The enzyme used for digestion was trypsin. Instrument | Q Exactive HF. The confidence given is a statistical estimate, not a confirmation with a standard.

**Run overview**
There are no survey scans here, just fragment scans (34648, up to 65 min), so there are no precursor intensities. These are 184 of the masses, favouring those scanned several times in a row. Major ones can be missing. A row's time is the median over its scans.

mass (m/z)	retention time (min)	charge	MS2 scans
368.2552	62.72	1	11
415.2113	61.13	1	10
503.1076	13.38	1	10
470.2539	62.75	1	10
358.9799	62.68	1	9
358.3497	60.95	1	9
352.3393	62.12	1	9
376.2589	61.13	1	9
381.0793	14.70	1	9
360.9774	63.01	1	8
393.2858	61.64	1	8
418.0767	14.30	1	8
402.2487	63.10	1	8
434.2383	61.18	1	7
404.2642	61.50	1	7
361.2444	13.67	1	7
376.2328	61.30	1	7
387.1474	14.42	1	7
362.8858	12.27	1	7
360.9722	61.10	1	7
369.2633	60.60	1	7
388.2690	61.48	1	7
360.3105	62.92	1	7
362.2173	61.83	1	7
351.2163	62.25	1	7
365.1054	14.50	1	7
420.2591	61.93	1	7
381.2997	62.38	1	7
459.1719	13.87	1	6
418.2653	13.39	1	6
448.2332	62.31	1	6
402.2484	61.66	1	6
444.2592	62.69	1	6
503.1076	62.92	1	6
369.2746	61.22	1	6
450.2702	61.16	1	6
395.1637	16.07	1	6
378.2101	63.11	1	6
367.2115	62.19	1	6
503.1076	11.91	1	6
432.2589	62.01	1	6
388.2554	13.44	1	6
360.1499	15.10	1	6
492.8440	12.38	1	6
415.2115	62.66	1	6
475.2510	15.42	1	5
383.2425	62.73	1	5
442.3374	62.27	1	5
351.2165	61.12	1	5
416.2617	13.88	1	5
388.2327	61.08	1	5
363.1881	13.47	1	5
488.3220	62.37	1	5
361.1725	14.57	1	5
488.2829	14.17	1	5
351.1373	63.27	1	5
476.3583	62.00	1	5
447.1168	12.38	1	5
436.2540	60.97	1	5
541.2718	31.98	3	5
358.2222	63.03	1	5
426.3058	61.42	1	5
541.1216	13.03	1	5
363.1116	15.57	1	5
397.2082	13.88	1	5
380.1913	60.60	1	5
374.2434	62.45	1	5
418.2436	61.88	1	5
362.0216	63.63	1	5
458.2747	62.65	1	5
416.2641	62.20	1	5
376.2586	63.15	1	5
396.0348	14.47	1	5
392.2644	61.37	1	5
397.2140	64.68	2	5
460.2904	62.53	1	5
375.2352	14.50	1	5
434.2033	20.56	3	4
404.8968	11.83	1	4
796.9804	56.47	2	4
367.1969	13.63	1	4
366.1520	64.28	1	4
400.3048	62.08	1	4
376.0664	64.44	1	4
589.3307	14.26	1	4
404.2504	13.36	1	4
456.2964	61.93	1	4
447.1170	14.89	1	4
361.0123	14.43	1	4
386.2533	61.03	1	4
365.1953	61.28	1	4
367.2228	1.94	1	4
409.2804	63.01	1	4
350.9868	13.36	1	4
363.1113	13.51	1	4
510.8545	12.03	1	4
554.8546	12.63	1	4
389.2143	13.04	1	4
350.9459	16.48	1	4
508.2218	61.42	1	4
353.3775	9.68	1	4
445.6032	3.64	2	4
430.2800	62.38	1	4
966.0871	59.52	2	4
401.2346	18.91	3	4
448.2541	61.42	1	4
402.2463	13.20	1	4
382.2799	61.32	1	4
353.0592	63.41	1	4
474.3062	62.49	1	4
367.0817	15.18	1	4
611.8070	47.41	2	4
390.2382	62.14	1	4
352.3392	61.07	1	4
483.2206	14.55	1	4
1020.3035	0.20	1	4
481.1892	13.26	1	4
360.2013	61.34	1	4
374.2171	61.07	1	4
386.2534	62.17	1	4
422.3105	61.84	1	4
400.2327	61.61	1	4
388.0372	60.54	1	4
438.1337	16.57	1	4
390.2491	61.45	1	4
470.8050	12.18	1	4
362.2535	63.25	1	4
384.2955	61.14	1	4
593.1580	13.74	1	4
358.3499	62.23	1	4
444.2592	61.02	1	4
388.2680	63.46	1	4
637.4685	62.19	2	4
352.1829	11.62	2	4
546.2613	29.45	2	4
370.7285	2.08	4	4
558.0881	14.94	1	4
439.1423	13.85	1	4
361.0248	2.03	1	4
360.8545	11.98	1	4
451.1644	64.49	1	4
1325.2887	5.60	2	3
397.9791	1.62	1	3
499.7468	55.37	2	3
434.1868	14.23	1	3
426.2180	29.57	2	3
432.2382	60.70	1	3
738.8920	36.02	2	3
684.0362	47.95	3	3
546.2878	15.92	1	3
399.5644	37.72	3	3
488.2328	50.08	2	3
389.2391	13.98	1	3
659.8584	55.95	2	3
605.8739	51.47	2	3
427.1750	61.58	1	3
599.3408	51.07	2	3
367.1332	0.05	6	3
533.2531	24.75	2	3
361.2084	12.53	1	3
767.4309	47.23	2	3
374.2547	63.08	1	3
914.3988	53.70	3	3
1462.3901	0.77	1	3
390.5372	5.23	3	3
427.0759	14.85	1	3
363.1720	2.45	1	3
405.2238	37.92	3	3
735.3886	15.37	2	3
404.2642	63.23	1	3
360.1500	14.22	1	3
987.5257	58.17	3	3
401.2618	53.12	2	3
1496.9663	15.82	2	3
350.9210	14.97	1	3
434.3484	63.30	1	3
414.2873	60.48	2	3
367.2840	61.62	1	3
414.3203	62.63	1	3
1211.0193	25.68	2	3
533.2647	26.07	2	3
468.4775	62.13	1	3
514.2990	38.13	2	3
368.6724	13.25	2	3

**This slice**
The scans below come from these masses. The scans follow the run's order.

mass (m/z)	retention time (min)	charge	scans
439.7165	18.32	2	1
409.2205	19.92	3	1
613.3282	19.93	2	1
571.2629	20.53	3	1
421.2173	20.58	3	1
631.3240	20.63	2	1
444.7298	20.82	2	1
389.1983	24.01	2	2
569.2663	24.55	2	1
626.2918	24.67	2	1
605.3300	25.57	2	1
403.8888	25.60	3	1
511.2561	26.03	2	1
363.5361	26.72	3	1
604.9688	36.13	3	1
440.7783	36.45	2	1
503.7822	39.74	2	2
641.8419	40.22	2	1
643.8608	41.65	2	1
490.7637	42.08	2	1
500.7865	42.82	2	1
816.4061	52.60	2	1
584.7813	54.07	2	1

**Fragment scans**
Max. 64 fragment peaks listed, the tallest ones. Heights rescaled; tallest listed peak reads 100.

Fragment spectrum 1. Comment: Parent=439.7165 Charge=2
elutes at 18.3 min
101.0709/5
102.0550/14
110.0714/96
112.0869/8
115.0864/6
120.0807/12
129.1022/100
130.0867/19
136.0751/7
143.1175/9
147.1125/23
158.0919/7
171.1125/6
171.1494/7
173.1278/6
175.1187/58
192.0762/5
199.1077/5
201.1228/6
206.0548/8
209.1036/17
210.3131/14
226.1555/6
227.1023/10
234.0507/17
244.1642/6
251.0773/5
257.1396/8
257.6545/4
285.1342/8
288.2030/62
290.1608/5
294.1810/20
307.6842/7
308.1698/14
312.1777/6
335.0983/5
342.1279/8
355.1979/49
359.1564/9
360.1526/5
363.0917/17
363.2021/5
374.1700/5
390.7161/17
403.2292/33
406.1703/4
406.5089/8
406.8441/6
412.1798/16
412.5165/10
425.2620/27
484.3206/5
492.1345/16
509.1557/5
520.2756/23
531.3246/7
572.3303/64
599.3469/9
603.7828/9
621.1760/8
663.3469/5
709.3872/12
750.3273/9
First choice: KDDPEFK
Estimated confidence: 90%
Peak assignments: 102.0550: imm(E) | 120.0807: imm(F) | 129.1022: y1-H2O | 130.0867: y1-NH3 | 147.1125: y1 | 227.1023: b2-NH3 | 294.1810: y2 | 342.1279: b3-NH3 | 359.1564: b3 | 520.2756: y4 | 750.3273: y6
Apparently also in the isolation window: VAHFIHR [z=2] - 171.1125: b2 | 175.1187: y1 | 308.1698: b3 | 312.1777: y2 | 425.2620: y3 | 572.3303: y4 | 709.3872: y5

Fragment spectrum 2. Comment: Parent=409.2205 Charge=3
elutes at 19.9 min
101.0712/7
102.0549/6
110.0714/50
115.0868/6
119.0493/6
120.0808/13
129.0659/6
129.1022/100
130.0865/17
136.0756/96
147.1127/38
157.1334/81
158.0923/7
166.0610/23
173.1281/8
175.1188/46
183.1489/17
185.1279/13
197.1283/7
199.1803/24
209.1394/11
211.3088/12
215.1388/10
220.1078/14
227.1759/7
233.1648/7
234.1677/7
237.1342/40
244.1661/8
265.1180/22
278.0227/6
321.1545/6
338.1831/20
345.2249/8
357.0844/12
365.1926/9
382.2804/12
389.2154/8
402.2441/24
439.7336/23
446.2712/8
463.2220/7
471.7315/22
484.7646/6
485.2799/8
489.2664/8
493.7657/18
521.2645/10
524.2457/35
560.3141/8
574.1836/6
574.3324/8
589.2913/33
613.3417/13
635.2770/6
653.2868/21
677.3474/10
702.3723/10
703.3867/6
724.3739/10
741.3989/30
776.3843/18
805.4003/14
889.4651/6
First choice: AIVHQQM(ox)GGLR
Estimated confidence: 99%
Peak assignments: 101.0712: imm(Q) | 110.0714: imm(H) | 157.1334: a2 | 158.0923: y1-NH3 | 175.1188: y1 | 185.1279: b2 | 345.2249: y3 | 365.1926: internal VHQ | 402.2441: y4 | 439.7336: y8-CH4SO^2+ | 463.2220: y8-NH3^2+ | 471.7315: y8^2+ | 485.2799: y5-CH4SO | 489.2664: y9-CH4SO^2+ | 521.2645: y9^2+ | 613.3417: y6-CH4SO | 677.3474: y6 | 741.3989: y7-CH4SO | 805.4003: y7

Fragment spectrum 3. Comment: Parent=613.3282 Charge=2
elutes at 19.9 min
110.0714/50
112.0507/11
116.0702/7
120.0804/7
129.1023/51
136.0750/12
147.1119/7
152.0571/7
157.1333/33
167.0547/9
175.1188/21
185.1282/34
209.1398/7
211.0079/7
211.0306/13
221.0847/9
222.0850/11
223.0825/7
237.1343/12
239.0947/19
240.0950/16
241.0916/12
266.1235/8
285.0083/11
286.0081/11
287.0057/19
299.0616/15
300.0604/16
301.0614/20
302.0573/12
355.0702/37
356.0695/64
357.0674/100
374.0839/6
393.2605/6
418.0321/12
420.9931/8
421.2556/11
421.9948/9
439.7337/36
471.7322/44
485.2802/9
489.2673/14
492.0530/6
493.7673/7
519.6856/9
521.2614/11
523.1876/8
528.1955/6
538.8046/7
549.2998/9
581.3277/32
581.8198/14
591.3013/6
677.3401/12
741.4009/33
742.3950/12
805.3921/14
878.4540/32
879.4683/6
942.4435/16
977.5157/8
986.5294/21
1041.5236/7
The same neutral mass as scan 2, at another charge and at about the same time. The peaks in common include that scan's b2, y1, y6, y7, y8^2+ and y9^2+.
First choice: AIVHQQM(ox)GGLR
Estimated confidence: 99%
Peak assignments: 110.0714: imm(H) | 157.1333: a2 | 175.1188: y1 | 185.1282: b2 | 393.2605: a4 | 421.2556: b4 | 439.7337: y8-CH4SO^2+ | 471.7322: y8^2+ | 485.2802: y5-CH4SO | 489.2673: y9-CH4SO^2+ | 521.2614: y9^2+ | 581.3277: precursor-CH4SO^2+ | 677.3401: y6 | 741.4009: y7-CH4SO | 805.3921: y7 | 878.4540: y8-CH4SO | 1041.5236: y9

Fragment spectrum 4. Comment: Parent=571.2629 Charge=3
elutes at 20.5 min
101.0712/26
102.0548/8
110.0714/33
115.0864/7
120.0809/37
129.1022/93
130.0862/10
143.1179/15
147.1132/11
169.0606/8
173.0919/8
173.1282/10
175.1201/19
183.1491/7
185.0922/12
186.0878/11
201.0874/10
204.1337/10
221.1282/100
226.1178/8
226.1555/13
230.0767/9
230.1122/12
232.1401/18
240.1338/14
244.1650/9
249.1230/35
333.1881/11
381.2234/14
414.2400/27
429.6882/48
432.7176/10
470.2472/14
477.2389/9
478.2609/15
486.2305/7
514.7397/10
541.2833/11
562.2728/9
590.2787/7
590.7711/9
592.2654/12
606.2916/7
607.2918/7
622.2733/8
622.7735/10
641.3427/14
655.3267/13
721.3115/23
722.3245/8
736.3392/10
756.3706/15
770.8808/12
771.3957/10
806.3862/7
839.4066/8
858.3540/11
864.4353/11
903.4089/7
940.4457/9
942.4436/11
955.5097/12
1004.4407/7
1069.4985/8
First choice: TFTTQETM(ox)TNAHSAR
Estimated confidence: 99%
Peak assignments: 101.0712: imm(Q) | 102.0548: imm(E) | 110.0714: imm(H) | 120.0809: imm(F) | 175.1201: y1 | 221.1282: a2 | 249.1230: b2 | 333.1881: y3 | 470.2472: y4 | 541.2833: y5 | 622.2733: y11-H2O^2+ | 622.7735: y11-NH3^2+ | 655.3267: y6 | 756.3706: y7 | 839.4066: y8-CH4SO | 903.4089: y8 | 1069.4985: y10-CH4SO

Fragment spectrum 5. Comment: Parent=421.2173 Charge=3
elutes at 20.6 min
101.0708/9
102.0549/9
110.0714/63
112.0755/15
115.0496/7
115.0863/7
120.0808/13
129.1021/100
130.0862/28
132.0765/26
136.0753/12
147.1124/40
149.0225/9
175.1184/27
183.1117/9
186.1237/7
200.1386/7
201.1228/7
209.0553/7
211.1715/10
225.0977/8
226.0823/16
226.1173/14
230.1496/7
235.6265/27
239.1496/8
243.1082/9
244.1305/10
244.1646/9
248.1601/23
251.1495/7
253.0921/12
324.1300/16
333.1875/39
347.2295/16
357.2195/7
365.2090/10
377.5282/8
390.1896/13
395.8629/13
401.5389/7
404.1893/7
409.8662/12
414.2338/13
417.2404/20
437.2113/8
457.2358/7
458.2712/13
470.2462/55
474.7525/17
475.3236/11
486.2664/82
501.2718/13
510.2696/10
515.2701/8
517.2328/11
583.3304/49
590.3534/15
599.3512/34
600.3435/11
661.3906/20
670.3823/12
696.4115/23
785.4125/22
First choice: NQADHLIHGTR
Estimated confidence: 99%
Peak assignments: 101.0708: imm(Q) | 110.0714: imm(H) | 175.1184: y1 | 225.0977: b2-H2O | 226.0823: b2-NH3 | 235.6265: y4^2+ | 243.1082: b2 | 324.1300: internal ADH | 333.1875: y3 | 417.2404: y7^2+ | 437.2113: internal ADHL | 470.2462: y4 | 474.7525: y8^2+ | 510.2696: y9^2+ | 583.3304: y5 | 696.4115: y6

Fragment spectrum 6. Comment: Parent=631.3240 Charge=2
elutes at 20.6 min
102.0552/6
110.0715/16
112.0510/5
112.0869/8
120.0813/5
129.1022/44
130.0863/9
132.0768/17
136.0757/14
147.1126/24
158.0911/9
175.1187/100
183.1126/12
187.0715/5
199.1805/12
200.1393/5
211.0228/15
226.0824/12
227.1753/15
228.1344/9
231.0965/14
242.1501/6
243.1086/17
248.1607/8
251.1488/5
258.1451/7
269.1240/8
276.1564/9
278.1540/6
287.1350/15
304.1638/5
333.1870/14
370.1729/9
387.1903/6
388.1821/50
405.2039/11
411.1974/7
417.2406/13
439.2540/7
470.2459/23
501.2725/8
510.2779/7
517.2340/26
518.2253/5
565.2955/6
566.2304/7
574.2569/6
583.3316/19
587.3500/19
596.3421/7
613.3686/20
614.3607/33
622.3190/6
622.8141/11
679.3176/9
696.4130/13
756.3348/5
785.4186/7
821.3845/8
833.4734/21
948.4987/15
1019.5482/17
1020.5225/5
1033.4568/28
Same neutral mass as scan 5, at another charge and at about the same time. Recurring here: that scan's b2, y1, y3, y4, y5, y6, y7^2+ and y9^2+.
First choice: NQADHLIHGTR
Estimated confidence: 99%
Peak assignments: 110.0715: imm(H) | 112.0869: imm(R-NH3) | 158.0911: y1-NH3 | 175.1187: y1 | 226.0824: b2-NH3 | 243.1086: b2 | 333.1870: y3 | 417.2406: y7^2+ | 470.2459: y4 | 501.2725: y9-H2O^2+ | 510.2779: y9^2+ | 565.2955: y10-H2O^2+ | 566.2304: b5 | 583.3316: y5 | 622.3190: precursor-H2O^2+ | 622.8141: precursor-NH3^2+ | 679.3176: b6 | 696.4130: y6 | 833.4734: y7 | 948.4987: y8 | 1019.5482: y9

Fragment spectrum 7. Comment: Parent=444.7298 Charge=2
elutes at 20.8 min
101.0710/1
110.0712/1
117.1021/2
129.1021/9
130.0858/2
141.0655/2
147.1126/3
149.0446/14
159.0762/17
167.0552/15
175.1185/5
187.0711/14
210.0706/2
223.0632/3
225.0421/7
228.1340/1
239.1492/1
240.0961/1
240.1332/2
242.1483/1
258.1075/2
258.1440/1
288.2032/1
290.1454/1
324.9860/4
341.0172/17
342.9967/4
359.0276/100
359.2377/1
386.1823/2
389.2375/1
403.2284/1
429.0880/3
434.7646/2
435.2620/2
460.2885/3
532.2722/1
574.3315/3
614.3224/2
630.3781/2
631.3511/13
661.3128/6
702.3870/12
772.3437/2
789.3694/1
First choice: DAAGNTALR
Estimated confidence: 99%
Peak assignments: 159.0762: a2 | 175.1185: y1 | 187.0711: b2 | 240.0961: b3-H2O | 258.1075: b3 | 288.2032: y2 | 359.2377: y3 | 460.2885: y4 | 574.3315: y5 | 614.3224: y6-NH3 | 631.3511: y6 | 702.3870: y7

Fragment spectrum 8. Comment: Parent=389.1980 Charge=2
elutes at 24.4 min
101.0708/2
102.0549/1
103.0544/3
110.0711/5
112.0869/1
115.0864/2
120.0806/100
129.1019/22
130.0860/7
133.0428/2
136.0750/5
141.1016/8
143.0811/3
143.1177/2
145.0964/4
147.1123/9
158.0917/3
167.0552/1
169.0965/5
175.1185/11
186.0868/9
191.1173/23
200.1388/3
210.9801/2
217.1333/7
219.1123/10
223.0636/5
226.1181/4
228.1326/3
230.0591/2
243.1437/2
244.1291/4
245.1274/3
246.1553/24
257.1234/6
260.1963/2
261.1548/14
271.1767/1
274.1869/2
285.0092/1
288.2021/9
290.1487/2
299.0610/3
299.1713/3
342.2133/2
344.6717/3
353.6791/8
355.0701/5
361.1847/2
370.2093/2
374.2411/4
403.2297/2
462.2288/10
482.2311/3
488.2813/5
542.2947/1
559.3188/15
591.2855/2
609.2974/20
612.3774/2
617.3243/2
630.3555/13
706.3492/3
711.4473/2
First choice: APFTDAR
Estimated confidence: 99%
Peak assignments: 112.0869: imm(R-NH3) | 120.0806: imm(F) | 141.1016: a2 | 158.0917: y1-NH3 | 169.0965: b2 | 175.1185: y1 | 217.1333: internal PF-CO | 245.1274: internal PF | 246.1553: y2 | 344.6717: y6-H2O^2+ | 353.6791: y6^2+ | 361.1847: y3 | 462.2288: y4 | 591.2855: y5-H2O | 609.2974: y5 | 706.3492: y6

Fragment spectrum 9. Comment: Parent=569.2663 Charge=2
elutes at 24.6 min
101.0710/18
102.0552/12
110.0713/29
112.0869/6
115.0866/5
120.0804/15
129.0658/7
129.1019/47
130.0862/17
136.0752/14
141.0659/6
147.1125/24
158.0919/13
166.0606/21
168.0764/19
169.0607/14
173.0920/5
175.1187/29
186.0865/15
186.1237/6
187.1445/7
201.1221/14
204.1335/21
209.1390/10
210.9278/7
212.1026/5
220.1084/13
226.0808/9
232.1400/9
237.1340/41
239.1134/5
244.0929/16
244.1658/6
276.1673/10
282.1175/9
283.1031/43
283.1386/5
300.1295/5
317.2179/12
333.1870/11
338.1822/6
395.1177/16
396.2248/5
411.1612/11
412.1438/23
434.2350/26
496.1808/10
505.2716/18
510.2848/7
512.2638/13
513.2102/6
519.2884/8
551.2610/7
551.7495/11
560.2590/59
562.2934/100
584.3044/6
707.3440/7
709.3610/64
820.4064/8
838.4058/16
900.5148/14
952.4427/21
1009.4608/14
First choice: QGNEFGATTGR
Estimated confidence: 99%
Peak assignments: 101.0710: a1 | 102.0552: imm(E) | 112.0869: imm(R-NH3) | 120.0804: imm(F) | 129.0658: internal GA | 158.0919: a2 | 168.0764: b2-H2O | 169.0607: b2-NH3 | 173.0920: internal AT | 175.1187: y1 | 186.0865: b2 | 226.0808: internal NE-H2O | 232.1400: y2 | 244.0929: internal NE | 282.1175: b3-H2O | 283.1031: b3-NH3 | 300.1295: b3 | 333.1870: y3 | 411.1612: b4-H2O | 412.1438: b4-NH3 | 434.2350: y4 | 505.2716: y5 | 560.2590: precursor-H2O^2+ | 562.2934: y6 | 709.3610: y7 | 838.4058: y8 | 952.4427: y9 | 1009.4608: y10
Apparently also in the isolation window: VHTSPNAIIGK [z=2] - 147.1125: y1 | 204.1335: y2 | 237.1340: b2 | 317.2179: y3 | 338.1822: b3 | 707.3440: b7 | 900.5148: y9

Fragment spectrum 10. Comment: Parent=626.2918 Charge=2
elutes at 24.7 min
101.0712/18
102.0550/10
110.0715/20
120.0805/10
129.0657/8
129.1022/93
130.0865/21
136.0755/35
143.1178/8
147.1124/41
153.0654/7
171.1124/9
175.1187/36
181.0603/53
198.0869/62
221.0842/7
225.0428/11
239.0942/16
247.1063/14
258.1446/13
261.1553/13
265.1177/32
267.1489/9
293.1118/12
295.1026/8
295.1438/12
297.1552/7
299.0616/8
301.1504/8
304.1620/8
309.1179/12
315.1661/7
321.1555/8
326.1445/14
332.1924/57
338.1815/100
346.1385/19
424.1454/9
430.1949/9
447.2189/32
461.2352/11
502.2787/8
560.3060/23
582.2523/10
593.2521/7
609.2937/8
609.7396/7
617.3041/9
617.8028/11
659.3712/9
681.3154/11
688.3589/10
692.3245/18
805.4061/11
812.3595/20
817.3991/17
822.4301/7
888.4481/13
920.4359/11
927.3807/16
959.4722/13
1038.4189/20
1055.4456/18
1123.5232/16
First choice: EYAAEQVEGQK
Estimated confidence: 90%
Peak assignments: 101.0712: imm(Q) | 102.0550: a1 | 129.1022: y1-H2O | 130.0865: y1-NH3 | 136.0755: imm(Y) | 147.1124: y1 | 258.1446: y2-NH3 | 265.1177: a2 | 293.1118: b2 | 315.1661: y3-NH3 | 332.1924: y3 | 346.1385: b3-H2O | 461.2352: y4 | 560.3060: y5 | 688.3589: y6 | 817.3991: y7 | 888.4481: y8 | 959.4722: y9

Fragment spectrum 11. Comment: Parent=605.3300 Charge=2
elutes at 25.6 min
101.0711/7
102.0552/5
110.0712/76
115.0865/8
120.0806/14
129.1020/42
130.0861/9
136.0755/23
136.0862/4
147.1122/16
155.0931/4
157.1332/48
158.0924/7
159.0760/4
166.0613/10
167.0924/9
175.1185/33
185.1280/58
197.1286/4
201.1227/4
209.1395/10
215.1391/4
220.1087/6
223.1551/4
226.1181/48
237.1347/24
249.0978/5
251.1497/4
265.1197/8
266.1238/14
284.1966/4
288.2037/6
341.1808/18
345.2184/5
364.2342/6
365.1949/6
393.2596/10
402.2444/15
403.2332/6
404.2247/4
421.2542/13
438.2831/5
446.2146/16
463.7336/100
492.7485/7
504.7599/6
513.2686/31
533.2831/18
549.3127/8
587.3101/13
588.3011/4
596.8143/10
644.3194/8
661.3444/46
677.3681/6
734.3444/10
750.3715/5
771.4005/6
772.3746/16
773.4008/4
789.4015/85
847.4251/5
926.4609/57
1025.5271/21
Against scan 2, this peptide measures about 15.99 Da lighter. The peaks in common include scan 2's b2, y1 and y4. Moved by the same mass, divided by the ion's charge: scan 2's y6 to 661.3444, y7 to 789.4015, y8^2+ to 463.7336, y9^2+ to 513.2686.
First choice: AIVHQQMGGLR
Estimated confidence: 99%
Peak assignments: 101.0711: imm(Q) | 110.0712: imm(H) | 157.1332: a2 | 158.0924: y1-NH3 | 175.1185: y1 | 185.1280: b2 | 209.1395: internal VH-CO | 237.1347: internal VH | 266.1238: internal HQ | 284.1966: b3 | 288.2037: y2 | 365.1949: internal VHQ | 393.2596: a4 | 402.2444: y4 | 421.2542: b4 | 463.7336: y8^2+ | 504.7599: y9-NH3^2+ | 513.2686: y9^2+ | 533.2831: y5 | 549.3127: b5 | 596.8143: precursor-NH3^2+ | 644.3194: y6-NH3 | 661.3444: y6 | 677.3681: b6 | 772.3746: y7-NH3 | 789.4015: y7 | 847.4251: b8-H2O | 926.4609: y8 | 1025.5271: y9

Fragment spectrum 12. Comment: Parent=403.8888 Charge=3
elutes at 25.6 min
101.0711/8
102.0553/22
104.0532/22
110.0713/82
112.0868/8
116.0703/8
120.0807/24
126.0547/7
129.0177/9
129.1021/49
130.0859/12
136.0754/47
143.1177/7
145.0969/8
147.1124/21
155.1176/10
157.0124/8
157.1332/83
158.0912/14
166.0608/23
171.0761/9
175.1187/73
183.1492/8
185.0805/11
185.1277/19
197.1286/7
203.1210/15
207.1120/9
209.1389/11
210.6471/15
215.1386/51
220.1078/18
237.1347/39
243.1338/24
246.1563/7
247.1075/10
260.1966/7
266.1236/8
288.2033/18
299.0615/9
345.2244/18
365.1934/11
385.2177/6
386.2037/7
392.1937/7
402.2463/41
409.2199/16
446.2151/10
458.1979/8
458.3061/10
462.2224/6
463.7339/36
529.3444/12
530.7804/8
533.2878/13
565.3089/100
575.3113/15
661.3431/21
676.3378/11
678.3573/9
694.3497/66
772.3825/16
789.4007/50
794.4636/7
Same neutral mass as scan 11, at another charge and at about the same time. Recurring here: scan 11's b2, y1, y2, y4, y5, y6, y7 and y8^2+.
First choice: AIVHQQMGGLR
Estimated confidence: 99%
Peak assignments: 101.0711: imm(Q) | 104.0532: imm(M) | 110.0713: imm(H) | 112.0868: imm(R-NH3) | 157.1332: a2 | 158.0912: y1-NH3 | 175.1187: y1 | 185.1277: b2 | 288.2033: y2 | 345.2244: y3 | 365.1934: internal VHQ | 385.2177: y4-NH3 | 402.2463: y4 | 463.7339: y8^2+ | 533.2878: y5 | 661.3431: y6 | 772.3825: y7-NH3 | 789.4007: y7

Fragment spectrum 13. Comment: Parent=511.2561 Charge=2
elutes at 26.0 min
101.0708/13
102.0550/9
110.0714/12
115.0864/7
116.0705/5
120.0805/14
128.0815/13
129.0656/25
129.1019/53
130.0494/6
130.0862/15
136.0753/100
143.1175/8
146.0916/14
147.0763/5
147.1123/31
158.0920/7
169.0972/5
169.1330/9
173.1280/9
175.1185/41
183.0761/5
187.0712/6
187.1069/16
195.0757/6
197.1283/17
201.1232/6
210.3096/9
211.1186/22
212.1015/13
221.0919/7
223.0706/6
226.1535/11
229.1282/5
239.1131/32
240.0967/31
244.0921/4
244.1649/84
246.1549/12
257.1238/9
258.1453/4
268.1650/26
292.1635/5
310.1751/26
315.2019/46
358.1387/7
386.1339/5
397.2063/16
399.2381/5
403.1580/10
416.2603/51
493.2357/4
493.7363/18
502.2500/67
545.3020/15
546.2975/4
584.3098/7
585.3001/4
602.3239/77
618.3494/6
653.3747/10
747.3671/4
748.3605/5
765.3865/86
First choice: QQYGEGLAR
Estimated confidence: 99%
Peak assignments: 101.0708: a1 | 102.0550: imm(E) | 136.0753: imm(Y) | 158.0920: y1-NH3 | 175.1185: y1 | 187.0712: internal GE | 221.0919: internal YG | 229.1282: a2 | 239.1131: b2-H2O | 240.0967: b2-NH3 | 244.0921: internal GEG | 246.1549: y2 | 257.1238: b2 | 399.2381: y4-NH3 | 403.1580: b3-NH3 | 416.2603: y4 | 502.2500: precursor-H2O^2+ | 545.3020: y5 | 584.3098: y6-H2O | 585.3001: y6-NH3 | 602.3239: y6 | 748.3605: y7-NH3 | 765.3865: y7

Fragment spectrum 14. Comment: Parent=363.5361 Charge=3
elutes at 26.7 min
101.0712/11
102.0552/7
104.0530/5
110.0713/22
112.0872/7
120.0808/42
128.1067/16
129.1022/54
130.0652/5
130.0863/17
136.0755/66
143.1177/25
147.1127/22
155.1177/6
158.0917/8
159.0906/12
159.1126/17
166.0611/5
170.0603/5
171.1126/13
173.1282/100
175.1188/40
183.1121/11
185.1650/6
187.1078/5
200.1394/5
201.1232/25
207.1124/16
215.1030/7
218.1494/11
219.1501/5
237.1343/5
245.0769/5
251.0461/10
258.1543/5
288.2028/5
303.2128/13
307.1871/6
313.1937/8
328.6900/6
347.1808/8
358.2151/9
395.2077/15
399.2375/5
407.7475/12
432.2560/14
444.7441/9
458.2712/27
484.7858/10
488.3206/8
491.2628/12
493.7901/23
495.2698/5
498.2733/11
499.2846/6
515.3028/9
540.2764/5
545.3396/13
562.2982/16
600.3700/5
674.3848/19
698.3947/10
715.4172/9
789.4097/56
First choice: VTVN(deam)EIEKR
Estimated confidence: 99%
Peak assignments: 102.0552: imm(E) | 112.0872: imm(R-NH3) | 158.0917: y1-NH3 | 173.1282: a2 | 175.1188: y1 | 183.1121: b2-H2O | 201.1232: b2 | 303.2128: y2 | 328.6900: y5-H2O^2+ | 395.2077: y6^2+ | 432.2560: y3 | 444.7441: y7^2+ | 495.2698: y8^2+ | 545.3396: y4 | 674.3848: y5 | 789.4097: y6

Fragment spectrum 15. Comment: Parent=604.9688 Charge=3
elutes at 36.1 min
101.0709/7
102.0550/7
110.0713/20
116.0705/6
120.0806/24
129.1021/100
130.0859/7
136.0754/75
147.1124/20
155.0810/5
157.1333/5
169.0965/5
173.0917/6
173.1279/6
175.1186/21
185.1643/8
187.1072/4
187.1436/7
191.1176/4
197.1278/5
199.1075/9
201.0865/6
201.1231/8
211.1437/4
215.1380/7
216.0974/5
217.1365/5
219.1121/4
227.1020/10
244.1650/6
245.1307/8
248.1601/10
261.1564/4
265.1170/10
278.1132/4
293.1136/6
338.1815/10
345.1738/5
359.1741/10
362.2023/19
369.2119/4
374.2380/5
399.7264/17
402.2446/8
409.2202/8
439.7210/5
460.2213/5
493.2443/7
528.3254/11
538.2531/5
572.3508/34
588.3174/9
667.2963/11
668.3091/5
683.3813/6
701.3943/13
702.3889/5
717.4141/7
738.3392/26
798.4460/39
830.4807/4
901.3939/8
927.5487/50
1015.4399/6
First choice: not identified

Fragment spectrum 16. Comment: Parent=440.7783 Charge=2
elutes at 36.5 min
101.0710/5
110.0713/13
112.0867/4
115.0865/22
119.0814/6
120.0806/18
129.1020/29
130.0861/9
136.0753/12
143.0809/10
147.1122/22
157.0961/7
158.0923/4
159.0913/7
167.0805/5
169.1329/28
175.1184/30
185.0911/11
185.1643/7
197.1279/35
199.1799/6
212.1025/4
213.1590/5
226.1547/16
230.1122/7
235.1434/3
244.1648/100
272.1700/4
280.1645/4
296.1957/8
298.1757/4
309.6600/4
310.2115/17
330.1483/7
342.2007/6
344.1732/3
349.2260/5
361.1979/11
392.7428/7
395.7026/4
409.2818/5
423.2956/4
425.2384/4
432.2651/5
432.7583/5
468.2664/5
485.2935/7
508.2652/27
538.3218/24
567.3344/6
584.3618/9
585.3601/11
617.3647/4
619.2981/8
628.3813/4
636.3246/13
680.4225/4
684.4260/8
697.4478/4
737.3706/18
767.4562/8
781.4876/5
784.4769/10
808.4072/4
First choice: VPVLIDPK
Estimated confidence: 99%
Peak assignments: 129.1020: y1-H2O | 130.0861: y1-NH3 | 147.1122: y1 | 169.1329: a2 | 197.1279: b2 | 226.1547: y2-H2O | 244.1648: y2 | 296.1957: b3 | 310.2115: internal PVL | 342.2007: internal LID | 409.2818: b4 | 423.2956: internal PVLI | 432.2651: precursor-NH3^2+ | 538.3218: internal PVLID | 585.3601: y5 | 684.4260: y6
Apparently also in the isolation window: AATQFWR [z=2] - 143.0809: b2 | 175.1184: y1 | 361.1979: y2 | 508.2652: y3 | 636.3246: y4 | 737.3706: y5 | 808.4072: y6

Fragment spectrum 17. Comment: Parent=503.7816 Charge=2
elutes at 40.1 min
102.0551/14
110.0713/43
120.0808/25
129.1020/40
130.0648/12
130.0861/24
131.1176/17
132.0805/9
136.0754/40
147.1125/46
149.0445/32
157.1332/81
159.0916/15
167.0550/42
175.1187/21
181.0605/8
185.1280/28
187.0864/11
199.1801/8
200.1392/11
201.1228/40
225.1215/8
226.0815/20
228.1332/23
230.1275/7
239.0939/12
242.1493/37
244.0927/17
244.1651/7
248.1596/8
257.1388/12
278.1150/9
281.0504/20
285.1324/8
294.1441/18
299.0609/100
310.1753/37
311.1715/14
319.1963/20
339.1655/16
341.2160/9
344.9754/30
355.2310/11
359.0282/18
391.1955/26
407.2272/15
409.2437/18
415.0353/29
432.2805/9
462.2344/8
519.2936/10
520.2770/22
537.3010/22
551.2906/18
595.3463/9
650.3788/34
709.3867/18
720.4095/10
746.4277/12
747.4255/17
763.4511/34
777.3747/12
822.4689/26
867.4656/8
First choice: ENLLQVYK
Estimated confidence: 99%
Peak assignments: 102.0551: a1 | 129.1020: y1-H2O | 130.0861: y1-NH3 | 136.0754: imm(Y) | 147.1125: y1 | 226.0815: b2-H2O | 244.0927: b2 | 310.1753: y2 | 339.1655: b3-H2O | 341.2160: internal NLL | 355.2310: internal LLQ | 391.1955: internal QVY | 409.2437: y3 | 519.2936: y4-H2O | 520.2770: y4-NH3 | 537.3010: y4

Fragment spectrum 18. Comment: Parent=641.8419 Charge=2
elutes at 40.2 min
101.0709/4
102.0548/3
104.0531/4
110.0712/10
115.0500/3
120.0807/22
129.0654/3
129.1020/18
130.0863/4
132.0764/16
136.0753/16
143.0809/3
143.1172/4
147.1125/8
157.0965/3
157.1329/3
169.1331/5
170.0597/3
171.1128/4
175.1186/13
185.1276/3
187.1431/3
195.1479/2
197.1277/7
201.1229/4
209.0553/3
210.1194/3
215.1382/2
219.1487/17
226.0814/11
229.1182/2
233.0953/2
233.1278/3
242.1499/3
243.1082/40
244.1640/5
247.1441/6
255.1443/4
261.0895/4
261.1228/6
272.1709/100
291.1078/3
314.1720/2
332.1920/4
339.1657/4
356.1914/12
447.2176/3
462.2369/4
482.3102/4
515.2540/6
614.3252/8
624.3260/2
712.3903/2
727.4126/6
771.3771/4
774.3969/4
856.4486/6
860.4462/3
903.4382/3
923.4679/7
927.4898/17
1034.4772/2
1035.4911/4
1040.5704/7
First choice: NQIAELVGADPR
Estimated confidence: 99%
Peak assignments: 101.0709: imm(Q) | 102.0548: imm(E) | 129.0654: internal GA | 129.1020: internal VG-CO | 157.0965: internal VG | 157.1329: internal IA-CO | 175.1186: y1 | 185.1276: internal IA | 226.0814: b2-NH3 | 242.1499: internal QI | 243.1082: b2 | 255.1443: y2-NH3 | 272.1709: y2 | 314.1720: internal IAE | 339.1657: b3-NH3 | 356.1914: b3 | 515.2540: y5 | 614.3252: y6 | 727.4126: y7 | 856.4486: y8 | 927.4898: y9 | 1040.5704: y10

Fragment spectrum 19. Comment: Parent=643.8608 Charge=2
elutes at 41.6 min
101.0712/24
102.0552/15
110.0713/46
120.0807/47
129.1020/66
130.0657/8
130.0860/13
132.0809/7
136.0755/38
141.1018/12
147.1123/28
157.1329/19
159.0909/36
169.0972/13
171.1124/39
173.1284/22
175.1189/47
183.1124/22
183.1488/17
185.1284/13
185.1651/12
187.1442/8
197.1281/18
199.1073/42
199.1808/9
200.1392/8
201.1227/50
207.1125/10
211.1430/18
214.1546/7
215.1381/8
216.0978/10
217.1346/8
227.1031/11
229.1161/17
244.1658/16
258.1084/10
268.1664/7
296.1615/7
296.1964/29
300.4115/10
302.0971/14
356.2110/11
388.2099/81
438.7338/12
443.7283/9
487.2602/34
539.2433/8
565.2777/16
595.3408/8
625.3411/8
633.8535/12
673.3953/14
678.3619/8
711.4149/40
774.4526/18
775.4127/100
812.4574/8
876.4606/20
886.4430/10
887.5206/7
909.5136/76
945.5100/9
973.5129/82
First choice: ISLPTPIM(ox)SGVR
Estimated confidence: 99%
Peak assignments: 173.1284: a2 | 175.1189: y1 | 183.1124: b2-H2O | 201.1227: b2 | 296.1615: internal PTP | 296.1964: b3-H2O | 356.2110: y7-CH4SO^2+ | 388.2099: y7^2+ | 438.7338: y8^2+ | 487.2602: y9^2+ | 565.2777: y5 | 678.3619: y6 | 711.4149: y7-CH4SO | 775.4127: y7 | 812.4574: y8-CH4SO | 876.4606: y8 | 909.5136: y9-CH4SO | 973.5129: y9

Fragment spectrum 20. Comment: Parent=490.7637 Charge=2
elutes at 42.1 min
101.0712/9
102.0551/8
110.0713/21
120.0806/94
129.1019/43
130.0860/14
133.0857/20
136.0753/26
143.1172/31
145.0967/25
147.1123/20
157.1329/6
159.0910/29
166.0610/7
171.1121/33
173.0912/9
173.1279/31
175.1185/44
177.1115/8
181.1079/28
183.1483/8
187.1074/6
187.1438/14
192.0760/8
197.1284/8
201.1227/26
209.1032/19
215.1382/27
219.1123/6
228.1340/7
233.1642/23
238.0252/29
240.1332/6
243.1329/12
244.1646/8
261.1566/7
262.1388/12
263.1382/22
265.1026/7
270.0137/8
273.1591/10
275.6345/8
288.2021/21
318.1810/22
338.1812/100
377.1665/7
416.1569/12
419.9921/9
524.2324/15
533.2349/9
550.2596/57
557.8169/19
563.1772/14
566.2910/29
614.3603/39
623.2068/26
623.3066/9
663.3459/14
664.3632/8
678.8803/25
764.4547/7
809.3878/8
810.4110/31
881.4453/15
First choice: VAFIPDYR
Estimated confidence: 99%
Peak assignments: 120.0806: imm(F) | 136.0753: imm(Y) | 143.1172: a2 | 171.1121: b2 | 175.1185: y1 | 275.6345: y4^2+ | 318.1810: b3 | 338.1812: y2 | 533.2349: y4-NH3 | 550.2596: y4 | 663.3459: y5 | 810.4110: y6 | 881.4453: y7

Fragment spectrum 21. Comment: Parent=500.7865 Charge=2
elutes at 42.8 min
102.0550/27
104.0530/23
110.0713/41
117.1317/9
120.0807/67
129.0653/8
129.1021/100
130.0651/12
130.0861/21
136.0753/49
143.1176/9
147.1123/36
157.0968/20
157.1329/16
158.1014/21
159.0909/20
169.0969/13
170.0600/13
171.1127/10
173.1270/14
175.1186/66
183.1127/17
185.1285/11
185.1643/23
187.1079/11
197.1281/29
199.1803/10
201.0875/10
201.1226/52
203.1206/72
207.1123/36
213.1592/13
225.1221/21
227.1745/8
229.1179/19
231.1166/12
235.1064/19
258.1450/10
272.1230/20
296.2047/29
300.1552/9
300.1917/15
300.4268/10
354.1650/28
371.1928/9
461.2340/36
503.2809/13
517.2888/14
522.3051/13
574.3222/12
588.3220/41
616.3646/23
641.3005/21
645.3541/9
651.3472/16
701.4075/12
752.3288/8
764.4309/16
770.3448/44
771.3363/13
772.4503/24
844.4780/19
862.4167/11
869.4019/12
First choice: EVAIAWVGR
Estimated confidence: 90%
Peak assignments: 102.0550: a1 | 159.0909: imm(W) | 175.1186: y1 | 201.1226: a2 | 229.1179: b2 | 300.1552: b3 | 517.2888: y4 | 588.3220: y5 | 701.4075: y6 | 772.4503: y7

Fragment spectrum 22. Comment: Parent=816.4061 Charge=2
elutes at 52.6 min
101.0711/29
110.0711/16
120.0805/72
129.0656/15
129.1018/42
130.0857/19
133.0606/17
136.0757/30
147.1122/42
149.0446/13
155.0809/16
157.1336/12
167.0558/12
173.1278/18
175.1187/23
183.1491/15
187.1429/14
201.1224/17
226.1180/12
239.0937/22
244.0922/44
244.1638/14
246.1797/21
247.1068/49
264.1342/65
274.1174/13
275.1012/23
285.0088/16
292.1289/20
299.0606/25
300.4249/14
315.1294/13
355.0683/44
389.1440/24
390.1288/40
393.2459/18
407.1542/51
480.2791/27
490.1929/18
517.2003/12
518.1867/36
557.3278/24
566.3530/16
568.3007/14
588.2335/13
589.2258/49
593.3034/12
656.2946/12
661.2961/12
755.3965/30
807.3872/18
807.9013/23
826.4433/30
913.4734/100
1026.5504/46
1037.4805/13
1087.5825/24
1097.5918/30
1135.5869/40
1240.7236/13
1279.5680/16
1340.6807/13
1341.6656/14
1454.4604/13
First choice: QYDQAISAFQSFVK
Estimated confidence: 99%
Peak assignments: 101.0711: a1 | 120.0805: imm(F) | 129.1018: y1-H2O | 130.0857: y1-NH3 | 136.0757: imm(Y) | 147.1122: y1 | 173.1278: internal IS-CO | 201.1224: internal IS | 244.0922: internal DQ | 246.1797: y2 | 264.1342: a2 | 274.1174: b2-H2O | 275.1012: b2-NH3 | 292.1289: b2 | 315.1294: internal DQA | 389.1440: b3-H2O | 390.1288: b3-NH3 | 393.2459: y3 | 407.1542: b3 | 480.2791: y4 | 517.2003: b4-H2O | 518.1867: b4-NH3 | 588.2335: b5-H2O | 589.2258: b5-NH3 | 755.3965: y6 | 826.4433: y7 | 913.4734: y8 | 1026.5504: y9 | 1097.5918: y10 | 1340.6807: y12

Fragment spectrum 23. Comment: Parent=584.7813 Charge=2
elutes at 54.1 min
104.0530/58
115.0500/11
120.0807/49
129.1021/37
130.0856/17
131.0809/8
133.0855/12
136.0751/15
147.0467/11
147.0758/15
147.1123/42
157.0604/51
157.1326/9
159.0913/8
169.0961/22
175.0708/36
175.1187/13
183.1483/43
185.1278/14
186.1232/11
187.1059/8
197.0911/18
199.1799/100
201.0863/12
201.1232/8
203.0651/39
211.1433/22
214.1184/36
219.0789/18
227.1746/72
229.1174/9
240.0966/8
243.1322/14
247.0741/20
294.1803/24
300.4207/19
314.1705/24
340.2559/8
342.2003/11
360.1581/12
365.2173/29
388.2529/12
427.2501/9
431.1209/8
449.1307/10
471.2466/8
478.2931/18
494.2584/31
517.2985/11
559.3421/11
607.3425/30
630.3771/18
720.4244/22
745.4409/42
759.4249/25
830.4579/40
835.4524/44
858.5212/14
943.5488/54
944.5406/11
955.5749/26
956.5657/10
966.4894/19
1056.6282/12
First choice: SDMDLLEAFK
Estimated confidence: 99%
Peak assignments: 104.0530: imm(M) | 120.0807: imm(F) | 129.1021: y1-H2O | 130.0856: y1-NH3 | 147.1123: y1 | 175.0708: a2 | 203.0651: b2 | 294.1803: y2 | 314.1705: internal LEA | 342.2003: internal DLL | 360.1581: internal MDL | 365.2173: y3 | 427.2501: internal LLEA | 431.1209: b4-H2O | 449.1307: b4 | 494.2584: y4 | 607.3425: y5 | 720.4244: y6 | 835.4524: y7 | 966.4894: y8
Apparently also in the isolation window: ILLAELEQLK [z=2] - 227.1746: b2 | 340.2559: b3 | 388.2529: y3 | 517.2985: y4 | 630.3771: y5 | 759.4249: y6 | 830.4579: y7 | 1056.6282: y9

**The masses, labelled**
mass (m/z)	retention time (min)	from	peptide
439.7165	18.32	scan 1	KDDPEFK
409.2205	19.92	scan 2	AIVHQQM(ox)GGLR
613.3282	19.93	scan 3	AIVHQQM(ox)GGLR
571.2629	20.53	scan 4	TFTTQETM(ox)TNAHSAR
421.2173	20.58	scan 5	NQADHLIHGTR
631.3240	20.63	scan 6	NQADHLIHGTR
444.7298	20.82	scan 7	DAAGNTALR
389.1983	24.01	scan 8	APFTDAR
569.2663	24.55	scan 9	QGNEFGATTGR
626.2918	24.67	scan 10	EYAAEQVEGQK
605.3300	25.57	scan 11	AIVHQQMGGLR
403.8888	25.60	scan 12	AIVHQQMGGLR
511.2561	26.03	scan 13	QQYGEGLAR
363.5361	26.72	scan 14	VTVN(deam)EIEKR
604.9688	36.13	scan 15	unassigned
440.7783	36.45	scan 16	VPVLIDPK
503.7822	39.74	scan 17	ENLLQVYK
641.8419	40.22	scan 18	NQIAELVGADPR
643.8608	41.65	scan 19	ISLPTPIM(ox)SGVR
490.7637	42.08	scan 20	VAFIPDYR
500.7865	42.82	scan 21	EVAIAWVGR
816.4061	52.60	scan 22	QYDQAISAFQSFVK
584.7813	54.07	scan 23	SDMDLLEAFK